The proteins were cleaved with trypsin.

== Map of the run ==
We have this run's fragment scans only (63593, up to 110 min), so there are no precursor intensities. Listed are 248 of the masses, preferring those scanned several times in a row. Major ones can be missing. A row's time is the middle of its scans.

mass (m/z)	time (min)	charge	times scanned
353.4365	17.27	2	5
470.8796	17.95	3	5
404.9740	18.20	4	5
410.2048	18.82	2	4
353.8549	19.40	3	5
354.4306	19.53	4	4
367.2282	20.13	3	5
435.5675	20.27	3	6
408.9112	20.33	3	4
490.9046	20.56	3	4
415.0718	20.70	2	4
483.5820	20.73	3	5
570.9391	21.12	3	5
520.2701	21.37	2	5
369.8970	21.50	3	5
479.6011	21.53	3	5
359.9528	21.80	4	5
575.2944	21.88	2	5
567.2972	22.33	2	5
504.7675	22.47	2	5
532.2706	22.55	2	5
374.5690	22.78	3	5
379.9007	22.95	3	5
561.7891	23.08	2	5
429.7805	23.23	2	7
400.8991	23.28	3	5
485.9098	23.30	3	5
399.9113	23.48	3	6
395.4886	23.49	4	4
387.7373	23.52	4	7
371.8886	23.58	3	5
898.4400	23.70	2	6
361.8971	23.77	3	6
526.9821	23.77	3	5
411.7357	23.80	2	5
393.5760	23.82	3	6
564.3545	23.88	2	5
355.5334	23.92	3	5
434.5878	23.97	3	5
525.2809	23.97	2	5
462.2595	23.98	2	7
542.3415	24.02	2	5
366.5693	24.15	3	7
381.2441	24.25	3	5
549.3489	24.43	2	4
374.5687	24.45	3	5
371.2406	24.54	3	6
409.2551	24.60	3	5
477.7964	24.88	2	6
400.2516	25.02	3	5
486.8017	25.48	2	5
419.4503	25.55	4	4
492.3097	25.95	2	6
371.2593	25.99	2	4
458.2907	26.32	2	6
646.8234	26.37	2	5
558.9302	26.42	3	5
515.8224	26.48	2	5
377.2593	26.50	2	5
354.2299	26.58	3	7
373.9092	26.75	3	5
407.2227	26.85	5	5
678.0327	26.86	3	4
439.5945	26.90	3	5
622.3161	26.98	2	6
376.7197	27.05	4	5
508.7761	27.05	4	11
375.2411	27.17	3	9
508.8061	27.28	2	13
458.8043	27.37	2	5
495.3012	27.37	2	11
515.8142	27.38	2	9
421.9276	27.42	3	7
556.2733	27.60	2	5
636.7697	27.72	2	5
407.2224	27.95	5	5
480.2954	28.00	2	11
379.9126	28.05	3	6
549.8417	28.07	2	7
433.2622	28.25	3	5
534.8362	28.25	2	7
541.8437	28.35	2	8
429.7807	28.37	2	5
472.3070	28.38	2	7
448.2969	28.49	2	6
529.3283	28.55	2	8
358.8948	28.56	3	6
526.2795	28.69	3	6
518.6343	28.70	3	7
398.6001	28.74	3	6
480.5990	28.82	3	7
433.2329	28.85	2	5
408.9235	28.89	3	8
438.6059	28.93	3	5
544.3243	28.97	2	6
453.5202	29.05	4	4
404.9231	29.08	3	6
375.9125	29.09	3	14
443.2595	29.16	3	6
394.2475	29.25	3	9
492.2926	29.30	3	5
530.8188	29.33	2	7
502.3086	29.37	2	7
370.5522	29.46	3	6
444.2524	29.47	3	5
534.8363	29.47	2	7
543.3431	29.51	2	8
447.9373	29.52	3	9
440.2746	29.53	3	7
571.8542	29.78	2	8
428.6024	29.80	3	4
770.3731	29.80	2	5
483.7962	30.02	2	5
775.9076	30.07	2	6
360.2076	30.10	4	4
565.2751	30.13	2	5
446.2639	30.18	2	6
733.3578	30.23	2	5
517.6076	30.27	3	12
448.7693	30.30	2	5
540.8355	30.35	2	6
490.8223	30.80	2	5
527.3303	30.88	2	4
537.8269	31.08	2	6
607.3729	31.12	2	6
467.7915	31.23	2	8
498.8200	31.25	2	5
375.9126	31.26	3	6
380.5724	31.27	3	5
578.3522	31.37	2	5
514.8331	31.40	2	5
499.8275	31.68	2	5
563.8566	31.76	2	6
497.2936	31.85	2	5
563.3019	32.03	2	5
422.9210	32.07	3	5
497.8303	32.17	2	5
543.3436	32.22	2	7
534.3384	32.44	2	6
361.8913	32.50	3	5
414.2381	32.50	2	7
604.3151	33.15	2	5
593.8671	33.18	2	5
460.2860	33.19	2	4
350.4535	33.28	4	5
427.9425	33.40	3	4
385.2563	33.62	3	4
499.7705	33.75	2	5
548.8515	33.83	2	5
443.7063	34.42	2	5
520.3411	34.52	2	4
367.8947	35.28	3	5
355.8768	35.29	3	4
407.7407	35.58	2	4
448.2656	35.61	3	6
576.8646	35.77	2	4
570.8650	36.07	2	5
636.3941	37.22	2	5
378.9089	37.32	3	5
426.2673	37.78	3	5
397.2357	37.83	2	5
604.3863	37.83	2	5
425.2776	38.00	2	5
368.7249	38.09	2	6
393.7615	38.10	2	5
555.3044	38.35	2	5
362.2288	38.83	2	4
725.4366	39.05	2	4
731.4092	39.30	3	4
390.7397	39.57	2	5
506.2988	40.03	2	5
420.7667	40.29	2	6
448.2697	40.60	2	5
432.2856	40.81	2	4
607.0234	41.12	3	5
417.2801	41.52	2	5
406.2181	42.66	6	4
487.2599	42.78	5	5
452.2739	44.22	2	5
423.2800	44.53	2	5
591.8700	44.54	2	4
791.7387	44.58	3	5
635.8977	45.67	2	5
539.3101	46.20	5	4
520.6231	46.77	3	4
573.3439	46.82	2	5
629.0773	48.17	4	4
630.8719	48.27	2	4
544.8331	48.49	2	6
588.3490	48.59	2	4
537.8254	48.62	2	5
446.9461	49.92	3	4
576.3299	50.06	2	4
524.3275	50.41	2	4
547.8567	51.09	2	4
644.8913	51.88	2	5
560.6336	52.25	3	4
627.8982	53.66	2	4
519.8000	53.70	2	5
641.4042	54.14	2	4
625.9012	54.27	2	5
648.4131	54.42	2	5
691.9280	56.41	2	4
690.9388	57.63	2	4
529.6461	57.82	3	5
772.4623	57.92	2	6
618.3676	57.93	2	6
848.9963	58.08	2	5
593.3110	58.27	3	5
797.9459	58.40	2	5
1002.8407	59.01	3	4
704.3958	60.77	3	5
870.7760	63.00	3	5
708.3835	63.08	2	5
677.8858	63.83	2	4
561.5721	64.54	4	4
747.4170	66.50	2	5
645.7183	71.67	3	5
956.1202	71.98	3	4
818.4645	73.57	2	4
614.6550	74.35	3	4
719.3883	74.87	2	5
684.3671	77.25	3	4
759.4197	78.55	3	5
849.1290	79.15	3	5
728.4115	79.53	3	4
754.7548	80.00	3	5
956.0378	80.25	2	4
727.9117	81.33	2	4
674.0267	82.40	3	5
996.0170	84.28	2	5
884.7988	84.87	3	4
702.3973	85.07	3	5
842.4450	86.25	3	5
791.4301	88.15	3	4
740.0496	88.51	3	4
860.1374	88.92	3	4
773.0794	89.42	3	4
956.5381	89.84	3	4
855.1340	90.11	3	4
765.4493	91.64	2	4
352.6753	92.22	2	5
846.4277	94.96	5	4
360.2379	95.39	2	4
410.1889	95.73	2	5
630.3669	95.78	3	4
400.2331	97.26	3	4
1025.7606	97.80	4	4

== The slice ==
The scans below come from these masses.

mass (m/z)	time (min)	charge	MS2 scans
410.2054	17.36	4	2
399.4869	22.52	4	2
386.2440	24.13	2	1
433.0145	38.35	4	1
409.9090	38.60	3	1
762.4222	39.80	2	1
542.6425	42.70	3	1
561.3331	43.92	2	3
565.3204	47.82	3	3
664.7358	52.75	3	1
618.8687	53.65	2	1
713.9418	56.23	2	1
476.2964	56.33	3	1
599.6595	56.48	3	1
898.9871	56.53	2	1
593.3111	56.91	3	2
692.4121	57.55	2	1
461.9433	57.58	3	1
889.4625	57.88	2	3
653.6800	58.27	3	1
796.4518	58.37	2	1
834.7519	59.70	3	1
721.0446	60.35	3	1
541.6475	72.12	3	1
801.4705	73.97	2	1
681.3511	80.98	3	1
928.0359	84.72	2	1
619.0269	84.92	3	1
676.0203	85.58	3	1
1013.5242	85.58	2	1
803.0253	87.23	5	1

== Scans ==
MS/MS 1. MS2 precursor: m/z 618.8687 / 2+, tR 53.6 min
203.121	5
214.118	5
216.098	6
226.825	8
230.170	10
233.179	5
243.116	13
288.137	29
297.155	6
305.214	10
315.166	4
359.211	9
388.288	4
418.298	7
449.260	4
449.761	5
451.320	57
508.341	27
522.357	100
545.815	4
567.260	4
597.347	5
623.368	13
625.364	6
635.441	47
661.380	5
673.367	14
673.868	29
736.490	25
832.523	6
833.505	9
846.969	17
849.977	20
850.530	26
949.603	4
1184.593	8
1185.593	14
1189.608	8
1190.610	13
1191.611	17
Sequences that fit: {"VGMVNTLAK[TMTpro]": 0.99}
Ion assignments: 214.12 -> internal VN; 216.10 -> internal NT; 288.14 -> b3; 297.16 -> internal VNT-H2O; 305.21 -> tag ion; 315.17 -> internal VNT; 451.32 -> y1; 522.36 -> y2; 635.44 -> y3; 736.49 -> y4; 832.52 -> y5-H2O; 833.51 -> y5-NH3; 850.53 -> y5; 949.60 -> y6

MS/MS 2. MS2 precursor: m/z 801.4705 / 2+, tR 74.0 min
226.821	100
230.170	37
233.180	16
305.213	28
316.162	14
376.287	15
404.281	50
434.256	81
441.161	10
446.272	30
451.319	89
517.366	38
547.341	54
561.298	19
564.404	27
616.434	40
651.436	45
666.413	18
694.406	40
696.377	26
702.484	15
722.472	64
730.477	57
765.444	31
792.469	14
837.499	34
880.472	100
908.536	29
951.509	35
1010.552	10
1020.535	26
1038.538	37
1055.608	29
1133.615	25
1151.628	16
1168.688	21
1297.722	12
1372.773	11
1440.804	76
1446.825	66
Sequences that fit: {"[TMTpro]-ELFADASIK[TMTpro]": 0.99}
Ion assignments: 305.21 -> tag ion; 434.26 -> b1; 451.32 -> y1; 547.34 -> b2; 564.40 -> y2; 651.44 -> y3; 666.41 -> a3; 694.41 -> b3; 722.47 -> y4; 765.44 -> b4; 792.47 -> precursor-H2O^2; 837.50 -> y5; 880.47 -> b5; 908.54 -> y6; 951.51 -> b6; 1010.55 -> a7; 1020.54 -> b7-H2O; 1038.54 -> b7; 1055.61 -> y7; 1133.62 -> b8-H2O; 1151.63 -> b8; 1168.69 -> y8

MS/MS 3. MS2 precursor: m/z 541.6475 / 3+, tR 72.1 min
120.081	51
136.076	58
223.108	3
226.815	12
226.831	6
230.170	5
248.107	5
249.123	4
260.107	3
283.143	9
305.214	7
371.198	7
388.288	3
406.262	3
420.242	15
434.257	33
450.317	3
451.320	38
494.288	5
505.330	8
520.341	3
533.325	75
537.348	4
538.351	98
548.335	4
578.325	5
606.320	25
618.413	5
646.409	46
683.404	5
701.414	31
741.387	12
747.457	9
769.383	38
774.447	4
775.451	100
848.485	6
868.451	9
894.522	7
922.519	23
Sequences that fit: {"[TMTpro]-EVIEFYSK[TMTpro]": 0.99}
Ion assignments: 120.08 -> F immonium; 136.08 -> Y immonium; 305.21 -> tag ion; 406.26 -> a1; 434.26 -> b1; 451.32 -> y1; 505.33 -> a2; 520.34 -> y2-H2O; 533.33 -> b2; 538.35 -> y2; 618.41 -> a3; 646.41 -> b3; 683.40 -> y3-H2O; 701.41 -> y3; 747.46 -> a4; 775.45 -> b4; 848.49 -> y4; 894.52 -> a5; 922.52 -> b5

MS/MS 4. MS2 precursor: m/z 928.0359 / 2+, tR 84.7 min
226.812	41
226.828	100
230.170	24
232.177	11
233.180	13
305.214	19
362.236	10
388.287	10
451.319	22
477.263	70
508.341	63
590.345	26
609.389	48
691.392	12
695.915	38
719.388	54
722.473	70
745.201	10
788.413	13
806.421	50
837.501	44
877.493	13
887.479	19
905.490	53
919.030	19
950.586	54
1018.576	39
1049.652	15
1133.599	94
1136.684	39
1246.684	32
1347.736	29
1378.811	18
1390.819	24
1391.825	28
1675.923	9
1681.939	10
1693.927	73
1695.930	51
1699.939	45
Sequences that fit: {"[TMTpro]-GDLESVLDLTGK[TMTpro]": 0.99}
Ion assignments: 305.21 -> tag ion; 362.24 -> b1; 451.32 -> y1; 477.26 -> b2; 508.34 -> y2; 590.35 -> b3; 609.39 -> y3; 691.39 -> a4; 719.39 -> b4; 722.47 -> y4; 788.41 -> b5-H2O; 806.42 -> b5; 837.50 -> y5; 877.49 -> a6; 887.48 -> b6-H2O; 905.49 -> b6; 919.03 -> precursor-H2O^2; 950.59 -> y6; 1018.58 -> b7; 1049.65 -> y7; 1133.60 -> b8; 1136.68 -> y8; 1246.68 -> b9; 1347.74 -> b10; 1378.81 -> y10

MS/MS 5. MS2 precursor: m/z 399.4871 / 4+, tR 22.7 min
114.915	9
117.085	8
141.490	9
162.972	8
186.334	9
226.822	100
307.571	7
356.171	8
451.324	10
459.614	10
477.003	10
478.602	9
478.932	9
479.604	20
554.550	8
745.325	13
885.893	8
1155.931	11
Sequences that fit: no reliable match

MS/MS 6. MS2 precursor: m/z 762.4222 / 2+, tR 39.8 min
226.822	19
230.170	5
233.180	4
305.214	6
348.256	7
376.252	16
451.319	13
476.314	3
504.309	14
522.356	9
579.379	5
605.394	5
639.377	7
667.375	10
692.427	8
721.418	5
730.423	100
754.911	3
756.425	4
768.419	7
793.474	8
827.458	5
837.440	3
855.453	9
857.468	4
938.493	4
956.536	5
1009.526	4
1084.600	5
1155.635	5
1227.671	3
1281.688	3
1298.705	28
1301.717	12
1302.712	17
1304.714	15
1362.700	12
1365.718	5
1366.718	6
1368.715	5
Sequences that fit: {"[TMTpro]-AQYTSM[Oxidation]AK[TMTpro]": 0.99}
Ion assignments: 305.21 -> tag ion; 348.26 -> a1; 376.25 -> b1; 451.32 -> y1; 476.31 -> a2; 504.31 -> b2; 522.36 -> y2; 605.39 -> y3-CH4SO; 639.38 -> a3; 667.38 -> b3; 692.43 -> y4-CH4SO; 730.42 -> precursor-CH4SO^2; 756.43 -> y4; 768.42 -> b4; 793.47 -> y5-CH4SO; 827.46 -> a5; 837.44 -> b5-H2O; 855.45 -> b5; 857.47 -> y5; 938.49 -> b6-CH4SO; 956.54 -> y6-CH4SO; 1009.53 -> b7-CH4SO; 1084.60 -> y7-CH4SO

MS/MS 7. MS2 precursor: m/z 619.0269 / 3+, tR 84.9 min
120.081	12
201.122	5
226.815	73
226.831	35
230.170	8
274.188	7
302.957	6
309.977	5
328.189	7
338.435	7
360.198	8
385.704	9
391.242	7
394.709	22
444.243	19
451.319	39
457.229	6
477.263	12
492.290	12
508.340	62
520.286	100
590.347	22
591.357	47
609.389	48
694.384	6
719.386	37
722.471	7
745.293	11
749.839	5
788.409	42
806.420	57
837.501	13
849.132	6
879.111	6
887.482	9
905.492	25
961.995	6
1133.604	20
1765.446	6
Same neutral mass as scan 4, at another charge and at about the same time. Shared peaks include that scan's b5, b6, b8, y1, y2, y3, y4 and y5.
Sequences that fit: {"[TMTpro]-GDLESVLDLTGK[TMTpro]": 0.99}
Ion assignments: 328.19 -> internal VLD; 451.32 -> y1; 477.26 -> b2; 508.34 -> y2; 590.35 -> b3; 609.39 -> y3; 719.39 -> b4; 722.47 -> y4; 788.41 -> b5-H2O; 806.42 -> b5; 837.50 -> y5; 887.48 -> b6-H2O; 905.49 -> b6; 1133.60 -> b8

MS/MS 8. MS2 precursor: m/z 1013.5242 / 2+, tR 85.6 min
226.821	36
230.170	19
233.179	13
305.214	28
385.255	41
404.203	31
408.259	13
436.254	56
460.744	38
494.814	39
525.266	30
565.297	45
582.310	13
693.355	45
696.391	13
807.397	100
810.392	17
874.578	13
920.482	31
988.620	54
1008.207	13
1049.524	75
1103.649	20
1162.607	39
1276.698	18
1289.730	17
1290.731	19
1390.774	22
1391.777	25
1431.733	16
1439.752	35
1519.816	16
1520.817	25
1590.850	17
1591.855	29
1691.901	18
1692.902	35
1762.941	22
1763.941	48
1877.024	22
Sequences that fit: {"[TMTpro]-AGDFDSLFEASMK[TMTpro]": 0.60}
Ion assignments: 305.21 -> tag ion; 810.39 -> b5
Likely interfering peptide: [TMTpro]-MEQNLELLATAETWDNGK[TMTpro]PIR (3+, m/z 1013.21): 385.26 -> y3; 565.30 -> b2; 693.36 -> b3; 807.40 -> b4; 874.58 -> y5; 920.48 -> b5; 988.62 -> y6; 1049.52 -> b6; 1103.65 -> y7; 1162.61 -> b7; 1289.73 -> y8; 1390.77 -> y9; 1519.82 -> y10; 1590.85 -> y11; 1691.90 -> y12; 1762.94 -> y13

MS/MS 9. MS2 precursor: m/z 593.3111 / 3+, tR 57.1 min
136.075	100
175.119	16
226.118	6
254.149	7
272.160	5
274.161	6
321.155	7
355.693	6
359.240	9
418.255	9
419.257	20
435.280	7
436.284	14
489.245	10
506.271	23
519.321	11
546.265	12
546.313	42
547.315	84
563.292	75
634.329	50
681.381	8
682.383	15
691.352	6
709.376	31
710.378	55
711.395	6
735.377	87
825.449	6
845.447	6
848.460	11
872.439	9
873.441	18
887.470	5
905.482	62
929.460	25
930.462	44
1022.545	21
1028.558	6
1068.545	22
Sequences that fit: {"[TMTpro]-NQYYGITAGPAYR": 0.99}
Ion assignments: 136.08 -> Y immonium; 175.12 -> y1; 226.12 -> internal AGP; 254.15 -> internal GIT-H2O; 272.16 -> internal GIT; 321.16 -> y2-NH3; 419.26 -> b1; 489.25 -> y4-NH3; 506.27 -> y4; 519.32 -> a2; 546.27 -> y5-NH3; 547.32 -> b2; 563.29 -> y5; 634.33 -> y6; 682.38 -> a3; 710.38 -> b3; 735.38 -> y7; 845.45 -> a4; 848.46 -> y8; 873.44 -> b4; 887.47 -> y9-H2O; 905.48 -> y9; 930.46 -> b5; 1068.55 -> y10

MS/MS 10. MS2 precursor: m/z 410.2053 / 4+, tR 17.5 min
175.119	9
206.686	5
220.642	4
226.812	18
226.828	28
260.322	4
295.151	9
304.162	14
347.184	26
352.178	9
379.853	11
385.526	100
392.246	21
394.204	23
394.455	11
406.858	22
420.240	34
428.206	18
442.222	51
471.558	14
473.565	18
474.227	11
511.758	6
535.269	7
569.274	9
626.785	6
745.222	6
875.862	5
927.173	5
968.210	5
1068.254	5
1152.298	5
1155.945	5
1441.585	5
Sequences that fit: {"[TMTpro]-DDRPM[Oxidation]NREER": 0.99}
Ion assignments: 175.12 -> y1; 295.15 -> y4^2; 304.16 -> y2; 352.18 -> y5^2; 392.25 -> a1; 394.20 -> precursor-CH4SO^4; 394.46 -> precursor-CH4SO^4 M+1; 406.86 -> y9^3; 420.24 -> b1; 442.22 -> y7-CH4SO^2; 474.23 -> y7^2; 535.27 -> b2

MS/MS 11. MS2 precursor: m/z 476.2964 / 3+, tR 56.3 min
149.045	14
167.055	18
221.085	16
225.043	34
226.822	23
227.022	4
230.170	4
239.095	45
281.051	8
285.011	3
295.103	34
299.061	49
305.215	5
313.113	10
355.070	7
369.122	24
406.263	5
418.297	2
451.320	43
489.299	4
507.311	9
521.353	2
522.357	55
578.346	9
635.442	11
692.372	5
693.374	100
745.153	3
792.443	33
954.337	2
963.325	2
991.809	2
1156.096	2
Sequences that fit: {"[TMTpro]-TTADVLAK[TMTpro]": 0.99}
Ion assignments: 305.22 -> tag ion; 406.26 -> b1; 451.32 -> y1; 489.30 -> b2-H2O; 507.31 -> b2; 522.36 -> y2; 578.35 -> b3; 635.44 -> y3; 693.37 -> b4; 792.44 -> b5

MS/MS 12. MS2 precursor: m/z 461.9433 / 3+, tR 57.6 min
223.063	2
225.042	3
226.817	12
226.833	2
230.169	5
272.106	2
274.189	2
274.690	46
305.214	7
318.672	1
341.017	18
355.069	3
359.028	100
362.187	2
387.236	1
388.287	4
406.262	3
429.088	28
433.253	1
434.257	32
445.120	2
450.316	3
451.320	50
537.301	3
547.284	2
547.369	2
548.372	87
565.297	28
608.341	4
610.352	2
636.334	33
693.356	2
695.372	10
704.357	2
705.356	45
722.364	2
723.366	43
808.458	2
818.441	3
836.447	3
Sequences that fit: {"[TMTpro]-EMASLPK[TMTpro]": 0.99}
Ion assignments: 274.69 -> y2^2; 305.21 -> tag ion; 406.26 -> a1; 434.26 -> b1; 451.32 -> y1; 537.30 -> a2; 547.28 -> b2-H2O; 548.37 -> y2; 565.30 -> b2; 608.34 -> a3; 636.33 -> b3; 695.37 -> a4; 705.36 -> b4-H2O; 723.37 -> b4; 808.46 -> a5; 818.44 -> b5-H2O; 836.45 -> b5

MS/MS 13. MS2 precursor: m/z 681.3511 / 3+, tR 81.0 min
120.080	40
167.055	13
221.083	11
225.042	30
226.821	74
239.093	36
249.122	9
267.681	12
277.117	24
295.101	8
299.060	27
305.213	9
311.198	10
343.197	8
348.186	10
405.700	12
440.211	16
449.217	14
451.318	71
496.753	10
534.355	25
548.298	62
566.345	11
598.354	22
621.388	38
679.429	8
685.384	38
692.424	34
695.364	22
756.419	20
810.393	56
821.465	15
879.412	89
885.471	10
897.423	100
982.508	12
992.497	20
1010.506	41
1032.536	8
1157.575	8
Sequences that fit: {"[TMTpro]-AGDFDSLFEASM[Oxidation]K[TMTpro]": 0.99}
Ion assignments: 120.08 -> F immonium; 249.12 -> internal FE-CO; 277.12 -> internal FE; 305.21 -> tag ion; 311.20 -> y3-CH4SO^2; 343.20 -> y3^2; 451.32 -> y1; 534.36 -> y2-CH4SO; 548.30 -> b3; 598.35 -> y2; 621.39 -> y3-CH4SO; 685.38 -> y3; 692.42 -> y4-CH4SO; 695.36 -> b4; 756.42 -> y4; 810.39 -> b5; 821.47 -> y5-CH4SO; 879.41 -> b6-H2O; 885.47 -> y5; 897.42 -> b6; 982.51 -> a7; 992.50 -> b7-H2O; 1010.51 -> b7; 1032.54 -> y6; 1157.58 -> b8

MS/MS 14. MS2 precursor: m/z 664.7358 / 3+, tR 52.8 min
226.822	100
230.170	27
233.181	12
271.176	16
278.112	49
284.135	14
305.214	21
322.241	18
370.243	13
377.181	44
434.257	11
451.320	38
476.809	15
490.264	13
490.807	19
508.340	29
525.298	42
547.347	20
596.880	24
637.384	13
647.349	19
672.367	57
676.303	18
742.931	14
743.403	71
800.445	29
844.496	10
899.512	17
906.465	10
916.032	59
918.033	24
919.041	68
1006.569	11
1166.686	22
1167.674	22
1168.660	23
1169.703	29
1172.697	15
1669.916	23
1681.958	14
Sequences that fit: {"[TMTpro]-ENK[TMTpro]IVYEGK[TMTpro]": 0.99}
Ion assignments: 305.21 -> tag ion; 434.26 -> b1; 451.32 -> y1; 490.81 -> b3^2; 508.34 -> y2; 547.35 -> b4^2; 596.88 -> b5^2; 637.38 -> y3; 742.93 -> b7^2; 800.45 -> y4; 899.51 -> y5

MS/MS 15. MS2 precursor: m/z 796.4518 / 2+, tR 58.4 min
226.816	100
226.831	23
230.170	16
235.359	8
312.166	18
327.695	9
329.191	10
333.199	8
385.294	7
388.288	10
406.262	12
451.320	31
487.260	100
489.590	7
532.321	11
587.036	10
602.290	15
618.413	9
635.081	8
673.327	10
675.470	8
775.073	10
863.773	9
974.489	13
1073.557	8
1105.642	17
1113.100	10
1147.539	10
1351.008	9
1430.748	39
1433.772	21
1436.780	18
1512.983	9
Sequences that fit: {"[TMTpro]-TLVTSIAN[Deamidated]SAPGR": 0.99}
Ion assignments: 312.17 -> y3-NH3; 329.19 -> y3; 406.26 -> b1; 487.26 -> y5; 602.29 -> y6; 618.41 -> b3; 673.33 -> y7; 974.49 -> y10; 1073.56 -> y11; 1105.64 -> b8

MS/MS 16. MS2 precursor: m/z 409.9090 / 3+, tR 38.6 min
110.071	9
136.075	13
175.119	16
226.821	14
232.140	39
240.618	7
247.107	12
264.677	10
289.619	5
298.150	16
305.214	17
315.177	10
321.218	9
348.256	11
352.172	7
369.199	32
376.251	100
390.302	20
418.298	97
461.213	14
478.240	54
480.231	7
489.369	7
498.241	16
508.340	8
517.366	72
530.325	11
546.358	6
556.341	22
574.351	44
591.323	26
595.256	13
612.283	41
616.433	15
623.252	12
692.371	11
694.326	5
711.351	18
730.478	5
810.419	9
Sequences that fit: {"[TMTpro]-LVVNEHGR": 0.99}
Ion assignments: 110.07 -> H immonium; 175.12 -> y1; 232.14 -> y2; 240.62 -> y4-H2O^2; 305.21 -> tag ion; 352.17 -> y3-NH3; 369.20 -> y3; 390.30 -> a1; 418.30 -> b1; 480.23 -> y4-H2O; 489.37 -> a2; 498.24 -> y4; 517.37 -> b2; 595.26 -> y5-NH3; 612.28 -> y5; 616.43 -> b3; 694.33 -> y6-NH3; 711.35 -> y6; 730.48 -> b4; 810.42 -> y7

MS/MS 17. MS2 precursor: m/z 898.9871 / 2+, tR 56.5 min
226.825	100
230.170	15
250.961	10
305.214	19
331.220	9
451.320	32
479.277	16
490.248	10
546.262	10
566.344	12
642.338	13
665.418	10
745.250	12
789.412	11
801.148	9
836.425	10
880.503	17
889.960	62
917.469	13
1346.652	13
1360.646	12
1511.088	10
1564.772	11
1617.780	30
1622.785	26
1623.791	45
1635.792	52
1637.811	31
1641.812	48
Sequences that fit: {"[TMTpro]-SSYFQSQVDK[TMTpro]": 0.99}
Ion assignments: 305.21 -> tag ion; 451.32 -> y1; 479.28 -> b2; 566.34 -> y2; 642.34 -> b3; 665.42 -> y3; 789.41 -> b4; 880.50 -> y5; 917.47 -> b5; 1346.65 -> b9

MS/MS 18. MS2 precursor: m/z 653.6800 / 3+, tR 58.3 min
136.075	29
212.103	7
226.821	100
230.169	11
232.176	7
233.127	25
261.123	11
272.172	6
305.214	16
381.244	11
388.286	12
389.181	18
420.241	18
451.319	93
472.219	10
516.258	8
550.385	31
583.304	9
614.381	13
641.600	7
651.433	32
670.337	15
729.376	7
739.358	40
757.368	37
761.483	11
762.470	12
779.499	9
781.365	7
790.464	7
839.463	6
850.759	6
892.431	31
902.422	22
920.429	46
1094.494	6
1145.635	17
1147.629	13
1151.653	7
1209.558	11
Sequences that fit: {"[TMTpro]-DYSSYPYQTVK[TMTpro]": 0.99}
Ion assignments: 136.08 -> Y immonium; 233.13 -> internal YP-CO; 261.12 -> internal YP; 305.21 -> tag ion; 381.24 -> y4-H2O^2; 389.18 -> internal PYQ; 420.24 -> b1; 451.32 -> y1; 550.39 -> y2; 583.30 -> b2; 651.43 -> y3; 670.34 -> b3; 729.38 -> a4; 739.36 -> b4-H2O; 757.37 -> b4; 761.48 -> y4-H2O; 762.47 -> y4-NH3; 779.50 -> y4; 892.43 -> a5; 902.42 -> b5-H2O; 920.43 -> b5

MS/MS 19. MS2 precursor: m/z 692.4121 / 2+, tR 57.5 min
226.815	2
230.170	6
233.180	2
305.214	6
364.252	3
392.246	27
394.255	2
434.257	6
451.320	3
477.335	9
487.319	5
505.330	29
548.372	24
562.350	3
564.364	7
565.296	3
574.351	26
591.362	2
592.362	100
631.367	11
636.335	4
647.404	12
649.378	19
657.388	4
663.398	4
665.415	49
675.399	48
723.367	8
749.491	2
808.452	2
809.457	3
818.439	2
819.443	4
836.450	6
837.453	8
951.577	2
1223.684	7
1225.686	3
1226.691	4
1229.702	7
The same neutral mass as scan 12, in a different charge state and at about the same time. The peaks in common include scan 12's b1, b2, b3, b4, b5, y1 and y2.
Sequences that fit: {"[TMTpro]-EMASLPK[TMTpro]": 0.90}
Ion assignments: 305.21 -> tag ion; 434.26 -> b1; 451.32 -> y1; 548.37 -> y2; 565.30 -> b2; 636.34 -> b3; 723.37 -> b4; 808.45 -> a5; 818.44 -> b5-H2O; 836.45 -> b5

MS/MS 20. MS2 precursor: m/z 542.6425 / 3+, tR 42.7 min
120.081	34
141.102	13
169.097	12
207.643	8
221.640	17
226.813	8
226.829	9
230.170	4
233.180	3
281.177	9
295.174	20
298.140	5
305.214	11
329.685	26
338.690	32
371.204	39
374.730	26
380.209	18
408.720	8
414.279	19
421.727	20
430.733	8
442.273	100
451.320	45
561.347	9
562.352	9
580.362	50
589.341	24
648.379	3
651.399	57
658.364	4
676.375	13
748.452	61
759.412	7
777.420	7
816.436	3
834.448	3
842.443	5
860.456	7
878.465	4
Sequences that fit: {"[TMTpro]-HFSTTPAEK[TMTpro]": 0.99}
Ion assignments: 120.08 -> F immonium; 141.10 -> internal PA-CO; 169.10 -> internal PA; 221.64 -> b1^2; 295.17 -> b2^2; 298.14 -> internal PAE; 305.21 -> tag ion; 329.69 -> b3-H2O^2; 338.69 -> b3^2; 374.73 -> y4^2; 380.21 -> b4-H2O^2; 414.28 -> a1; 430.73 -> b5-H2O^2; 442.27 -> b1; 451.32 -> y1; 561.35 -> a2; 562.35 -> y2-H2O; 580.36 -> y2; 589.34 -> b2; 648.38 -> a3; 651.40 -> y3; 658.36 -> b3-H2O; 676.38 -> b3; 748.45 -> y4; 759.41 -> b4-H2O; 777.42 -> b4; 860.46 -> b5-H2O; 878.47 -> b5

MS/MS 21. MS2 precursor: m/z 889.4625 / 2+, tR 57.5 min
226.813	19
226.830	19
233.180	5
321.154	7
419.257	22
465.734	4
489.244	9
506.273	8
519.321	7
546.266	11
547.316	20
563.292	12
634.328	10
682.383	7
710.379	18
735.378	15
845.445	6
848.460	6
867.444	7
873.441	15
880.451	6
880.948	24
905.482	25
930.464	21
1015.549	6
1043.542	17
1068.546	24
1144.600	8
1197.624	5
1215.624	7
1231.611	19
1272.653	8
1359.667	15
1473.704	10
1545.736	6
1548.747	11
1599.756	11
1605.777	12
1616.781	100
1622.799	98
The same neutral mass as scan 9, in a different charge state and at about the same time. Shared peaks include that scan's b5, y4, y5, y6, y7, y8, y9 and y10.
Sequences that fit: {"[TMTpro]-NQYYGITAGPAYR": 0.99}
Ion assignments: 321.15 -> y2-NH3; 419.26 -> b1; 489.24 -> y4-NH3; 506.27 -> y4; 519.32 -> a2; 546.27 -> y5-NH3; 547.32 -> b2; 563.29 -> y5; 634.33 -> y6; 682.38 -> a3; 710.38 -> b3; 735.38 -> y7; 845.45 -> a4; 848.46 -> y8; 873.44 -> b4; 880.45 -> precursor-H2O^2; 880.95 -> precursor-NH3^2; 905.48 -> y9; 930.46 -> b5; 1015.55 -> a6; 1043.54 -> b6; 1068.55 -> y10; 1144.60 -> b7; 1197.62 -> b8-H2O; 1215.62 -> b8; 1231.61 -> y11; 1272.65 -> b9; 1359.67 -> y12

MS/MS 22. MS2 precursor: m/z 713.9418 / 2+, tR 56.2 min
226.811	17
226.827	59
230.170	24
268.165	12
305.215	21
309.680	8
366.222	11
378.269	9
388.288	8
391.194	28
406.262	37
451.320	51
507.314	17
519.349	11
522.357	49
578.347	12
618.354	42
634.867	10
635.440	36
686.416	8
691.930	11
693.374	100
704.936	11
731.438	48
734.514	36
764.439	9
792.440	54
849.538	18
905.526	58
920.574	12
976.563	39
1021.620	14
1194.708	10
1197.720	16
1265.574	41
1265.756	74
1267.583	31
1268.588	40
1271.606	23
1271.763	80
The same neutral mass as scan 11, in a different charge state and at about the same time. Recurring here: scan 11's b1, b2, b3, b4, b5, y1, y2 and y3.
Sequences that fit: {"[TMTpro]-TTADVLAK[TMTpro]": 0.99}
Ion assignments: 305.22 -> tag ion; 378.27 -> a1; 406.26 -> b1; 451.32 -> y1; 507.31 -> b2; 522.36 -> y2; 578.35 -> b3; 635.44 -> y3; 693.37 -> b4; 704.94 -> precursor-H2O^2; 734.51 -> y4; 792.44 -> b5; 849.54 -> y5; 905.53 -> b6; 920.57 -> y6; 976.56 -> b7; 1021.62 -> y7

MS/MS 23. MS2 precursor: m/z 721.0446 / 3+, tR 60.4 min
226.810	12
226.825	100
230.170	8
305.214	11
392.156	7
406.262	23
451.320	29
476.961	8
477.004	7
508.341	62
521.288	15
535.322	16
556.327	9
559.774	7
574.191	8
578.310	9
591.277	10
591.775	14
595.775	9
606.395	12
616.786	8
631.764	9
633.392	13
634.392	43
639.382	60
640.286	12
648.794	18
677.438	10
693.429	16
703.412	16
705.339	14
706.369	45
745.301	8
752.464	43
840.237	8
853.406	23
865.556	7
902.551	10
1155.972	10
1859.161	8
Sequences that fit: {"[TMTpro]-TDGQM[Oxidation]TNNNLLMGK[TMTpro]": 0.99}
Ion assignments: 305.21 -> tag ion; 406.26 -> b1; 451.32 -> y1; 508.34 -> y2; 521.29 -> b2; 578.31 -> b3; 639.38 -> y3; 706.37 -> b4; 752.46 -> y4; 853.41 -> b5; 865.56 -> y5

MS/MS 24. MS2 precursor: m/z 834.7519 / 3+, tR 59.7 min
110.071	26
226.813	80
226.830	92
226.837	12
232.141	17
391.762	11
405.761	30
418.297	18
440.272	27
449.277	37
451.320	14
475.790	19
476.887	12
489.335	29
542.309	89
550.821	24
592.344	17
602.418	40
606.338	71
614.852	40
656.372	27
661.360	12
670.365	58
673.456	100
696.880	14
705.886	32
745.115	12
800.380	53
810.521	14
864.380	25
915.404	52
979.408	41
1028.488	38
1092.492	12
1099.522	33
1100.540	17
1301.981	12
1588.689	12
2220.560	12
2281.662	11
Sequences that fit: {"[TMTpro]-LAIAHSADQQALN[Deamidated]GGQM[Oxidation]GWGR": 0.70, "[TMTpro]-LAIAHSADQQALN[Deamidated]GGQMGW[Oxidation]GR": 0.30}
The fragments leave the site open.
Ion assignments, taking the likeliest candidate: 110.07 -> H immonium; 232.14 -> y2; 405.76 -> b5^2; 418.30 -> b1; 440.27 -> b6-H2O^2; 449.28 -> b6^2; 475.79 -> b7-H2O^2; 489.34 -> b2; 542.31 -> b8^2; 602.42 -> b3; 606.34 -> b9^2; 661.36 -> b10-H2O^2; 670.37 -> b10^2; 673.46 -> b4; 696.88 -> b11-H2O^2; 705.89 -> b11^2; 800.38 -> y8-CH4SO; 810.52 -> b5; 864.38 -> y8; 915.40 -> y17^2; 979.41 -> y9; 1028.49 -> y10-CH4SO; 1092.49 -> y10; 1099.52 -> y11-CH4SO; 1588.69 -> y15-NH3

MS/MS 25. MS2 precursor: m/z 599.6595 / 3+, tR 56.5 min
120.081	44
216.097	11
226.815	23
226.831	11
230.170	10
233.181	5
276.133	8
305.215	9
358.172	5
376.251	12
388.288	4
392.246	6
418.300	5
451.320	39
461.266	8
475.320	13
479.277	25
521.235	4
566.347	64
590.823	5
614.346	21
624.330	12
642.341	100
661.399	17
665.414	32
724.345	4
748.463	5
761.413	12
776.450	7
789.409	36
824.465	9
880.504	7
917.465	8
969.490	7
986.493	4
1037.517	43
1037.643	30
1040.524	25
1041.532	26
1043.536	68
The same neutral mass as scan 17, at another charge and at about the same time. The peaks in common include that scan's b2, b3, b4, b5, y1, y2, y3 and y5.
Sequences that fit: {"[TMTpro]-SSYFQSQVDK[TMTpro]": 0.99}
Ion assignments: 120.08 -> F immonium; 216.10 -> internal QS; 276.13 -> internal FQ; 305.22 -> tag ion; 392.25 -> b1; 451.32 -> y1; 461.27 -> b2-H2O; 479.28 -> b2; 566.35 -> y2; 614.35 -> a3; 624.33 -> b3-H2O; 642.34 -> b3; 665.41 -> y3; 761.41 -> a4; 776.45 -> y4-NH3; 789.41 -> b4; 880.50 -> y5; 917.47 -> b5; 986.49 -> b6-H2O

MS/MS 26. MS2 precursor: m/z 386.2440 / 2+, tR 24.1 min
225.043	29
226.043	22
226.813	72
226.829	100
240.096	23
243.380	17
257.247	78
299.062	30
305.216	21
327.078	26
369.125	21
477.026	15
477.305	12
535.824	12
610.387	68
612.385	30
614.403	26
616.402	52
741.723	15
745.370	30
Sequences that fit: unassigned

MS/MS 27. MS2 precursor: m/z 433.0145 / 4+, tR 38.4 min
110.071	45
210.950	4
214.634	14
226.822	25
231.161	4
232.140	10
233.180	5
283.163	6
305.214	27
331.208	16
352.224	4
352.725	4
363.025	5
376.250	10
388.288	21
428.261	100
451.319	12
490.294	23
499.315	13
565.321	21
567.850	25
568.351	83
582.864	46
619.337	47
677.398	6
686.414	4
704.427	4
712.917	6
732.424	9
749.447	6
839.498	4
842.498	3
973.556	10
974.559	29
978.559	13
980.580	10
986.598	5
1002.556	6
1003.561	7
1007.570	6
Sequences that fit: {"[TMTpro]-ANEIK[TMTpro]HPVGR": 0.99}
Ion assignments: 110.07 -> H immonium; 214.63 -> y4^2; 232.14 -> y2; 283.16 -> y5^2; 305.21 -> tag ion; 331.21 -> y3; 376.25 -> b1; 428.26 -> y4; 490.29 -> b2; 499.32 -> y6^2; 565.32 -> y5; 582.86 -> b5^2; 619.34 -> b3; 677.40 -> y9^2; 704.43 -> a4; 732.42 -> b4

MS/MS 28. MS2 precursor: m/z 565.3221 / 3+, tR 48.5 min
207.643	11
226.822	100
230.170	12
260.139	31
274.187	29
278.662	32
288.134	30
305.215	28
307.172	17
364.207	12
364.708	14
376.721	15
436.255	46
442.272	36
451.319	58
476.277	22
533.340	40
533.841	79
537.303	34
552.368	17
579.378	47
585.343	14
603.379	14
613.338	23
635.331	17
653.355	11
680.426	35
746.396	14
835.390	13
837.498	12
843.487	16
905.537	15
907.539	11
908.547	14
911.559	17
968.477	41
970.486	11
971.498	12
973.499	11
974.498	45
Sequences that fit: {"[TMTpro]-GNHPFGEVTK[TMTpro]": 0.99}
Ion assignments: 305.22 -> tag ion; 307.17 -> b3^2; 451.32 -> y1; 476.28 -> b2; 552.37 -> y2; 585.34 -> a3; 613.34 -> b3; 837.50 -> y5

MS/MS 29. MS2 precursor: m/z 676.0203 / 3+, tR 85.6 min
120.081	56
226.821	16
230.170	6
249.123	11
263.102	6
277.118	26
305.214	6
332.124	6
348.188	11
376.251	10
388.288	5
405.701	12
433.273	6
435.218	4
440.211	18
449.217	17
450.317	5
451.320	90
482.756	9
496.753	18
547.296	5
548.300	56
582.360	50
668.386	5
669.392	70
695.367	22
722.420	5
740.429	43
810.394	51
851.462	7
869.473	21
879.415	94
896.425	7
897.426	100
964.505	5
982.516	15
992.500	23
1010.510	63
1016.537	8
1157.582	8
Relative to scan 13, the neutral mass is about 15.99 Da lighter. Shared peaks include that scan's b3, b4, b5, b6, b7, b8 and y1. Moved by the same mass: scan 13's y2 to 582.36, y3 to 669.39, y4 to 740.43, y5 to 869.47, y6 to 1016.54.
Sequences that fit: {"[TMTpro]-AGDFDSLFEASMK[TMTpro]": 0.99}
Ion assignments: 120.08 -> F immonium; 249.12 -> internal FE-CO; 263.10 -> internal DF; 277.12 -> internal FE; 305.21 -> tag ion; 348.19 -> internal SLF; 376.25 -> b1; 433.27 -> b2; 451.32 -> y1; 548.30 -> b3; 582.36 -> y2; 669.39 -> y3; 695.37 -> b4; 722.42 -> y4-H2O; 740.43 -> y4; 810.39 -> b5; 851.46 -> y5-H2O; 869.47 -> y5; 879.42 -> b6-H2O; 897.43 -> b6; 982.52 -> a7; 992.50 -> b7-H2O; 1010.51 -> b7; 1016.54 -> y6; 1157.58 -> b8

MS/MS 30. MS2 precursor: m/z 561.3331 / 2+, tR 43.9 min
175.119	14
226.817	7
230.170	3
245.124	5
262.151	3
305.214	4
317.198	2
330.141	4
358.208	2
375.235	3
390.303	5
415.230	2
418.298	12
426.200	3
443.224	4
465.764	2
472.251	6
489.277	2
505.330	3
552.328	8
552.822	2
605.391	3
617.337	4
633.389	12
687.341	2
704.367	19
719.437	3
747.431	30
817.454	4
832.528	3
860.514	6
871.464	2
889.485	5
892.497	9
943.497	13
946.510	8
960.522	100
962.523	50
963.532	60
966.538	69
Sequences that fit: {"[TMTpro]-ISGANLSR": 0.99}
Ion assignments: 175.12 -> y1; 245.12 -> y2-NH3; 262.15 -> y2; 305.21 -> tag ion; 330.14 -> internal SGAN; 358.21 -> y3-NH3; 375.24 -> y3; 390.30 -> a1; 418.30 -> b1; 472.25 -> y4-NH3; 489.28 -> y4; 505.33 -> b2; 552.33 -> precursor-H2O^2; 552.82 -> precursor-NH3^2; 605.39 -> a4; 617.34 -> y6; 633.39 -> b4; 687.34 -> y7-NH3; 704.37 -> y7; 719.44 -> a5; 747.43 -> b5; 860.51 -> b6

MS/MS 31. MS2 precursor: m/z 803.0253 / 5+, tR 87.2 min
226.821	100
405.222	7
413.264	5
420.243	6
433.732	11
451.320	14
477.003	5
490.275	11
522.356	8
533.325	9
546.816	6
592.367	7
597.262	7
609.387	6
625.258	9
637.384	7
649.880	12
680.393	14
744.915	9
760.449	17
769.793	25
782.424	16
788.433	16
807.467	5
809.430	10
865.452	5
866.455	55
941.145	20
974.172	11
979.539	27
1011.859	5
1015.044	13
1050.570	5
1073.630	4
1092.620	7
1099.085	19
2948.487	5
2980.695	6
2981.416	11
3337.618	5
Sequences that fit: {"[TMTpro]-DLFEGLLVSDLDGHPAPGVAESWDNK[TMTpro]DAK[TMTpro] as its M+3 isotope": 0.80, "[TMTpro]-DLFEGLLVSDLDGHPAPGVAESWDN[Deamidated]K[TMTpro]DAK[TMTpro] as its M+2 isotope": 0.10}
The 1 Da shift has two readings: isotope or deamidation.
Ion assignments, taking the likeliest candidate: 420.24 -> b1; 451.32 -> y1; 522.36 -> y2; 533.33 -> b2; 592.37 -> y5^2; 637.38 -> y3; 649.88 -> y6^2; 680.39 -> b3; 809.43 -> b4; 866.46 -> b5; 979.54 -> b6; 1092.62 -> b7

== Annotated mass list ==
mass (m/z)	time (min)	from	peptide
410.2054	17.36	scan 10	[TMTpro]-DDRPM[Oxidation]NREER
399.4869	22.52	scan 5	unknown
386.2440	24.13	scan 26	unknown
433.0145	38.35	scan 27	[TMTpro]-ANEIK[TMTpro]HPVGR
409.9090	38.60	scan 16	[TMTpro]-LVVNEHGR
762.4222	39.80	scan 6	[TMTpro]-AQYTSM[Oxidation]AK[TMTpro]
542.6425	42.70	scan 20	[TMTpro]-HFSTTPAEK[TMTpro]
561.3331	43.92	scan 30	[TMTpro]-ISGANLSR
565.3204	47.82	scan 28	[TMTpro]-GNHPFGEVTK[TMTpro]
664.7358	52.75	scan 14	[TMTpro]-ENK[TMTpro]IVYEGK[TMTpro]
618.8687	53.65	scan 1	VGMVNTLAK[TMTpro]
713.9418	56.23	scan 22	[TMTpro]-TTADVLAK[TMTpro]
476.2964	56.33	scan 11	[TMTpro]-TTADVLAK[TMTpro]
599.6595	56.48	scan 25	[TMTpro]-SSYFQSQVDK[TMTpro]
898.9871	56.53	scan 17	[TMTpro]-SSYFQSQVDK[TMTpro]
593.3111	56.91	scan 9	[TMTpro]-NQYYGITAGPAYR
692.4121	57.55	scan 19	[TMTpro]-EMASLPK[TMTpro]
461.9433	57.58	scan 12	[TMTpro]-EMASLPK[TMTpro]
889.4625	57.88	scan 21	[TMTpro]-NQYYGITAGPAYR
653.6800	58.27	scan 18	[TMTpro]-DYSSYPYQTVK[TMTpro]
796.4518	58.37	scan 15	[TMTpro]-TLVTSIAN[Deamidated]SAPGR
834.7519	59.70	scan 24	[TMTpro]-LAIAHSADQQALN[Deamidated]GGQM[Oxidation]GWGR (site uncertain)
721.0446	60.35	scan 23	[TMTpro]-TDGQM[Oxidation]TNNNLLMGK[TMTpro]
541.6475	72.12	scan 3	[TMTpro]-EVIEFYSK[TMTpro]
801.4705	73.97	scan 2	[TMTpro]-ELFADASIK[TMTpro]
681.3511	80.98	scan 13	[TMTpro]-AGDFDSLFEASM[Oxidation]K[TMTpro]
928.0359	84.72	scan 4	[TMTpro]-GDLESVLDLTGK[TMTpro]
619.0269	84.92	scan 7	[TMTpro]-GDLESVLDLTGK[TMTpro]
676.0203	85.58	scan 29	[TMTpro]-AGDFDSLFEASMK[TMTpro]
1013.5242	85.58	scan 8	[TMTpro]-AGDFDSLFEASMK[TMTpro] (uncertain)
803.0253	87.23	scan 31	[TMTpro]-DLFEGLLVSDLDGHPAPGVAESWDNK[TMTpro]DAK[TMTpro] as its M+3 isotope (uncertain)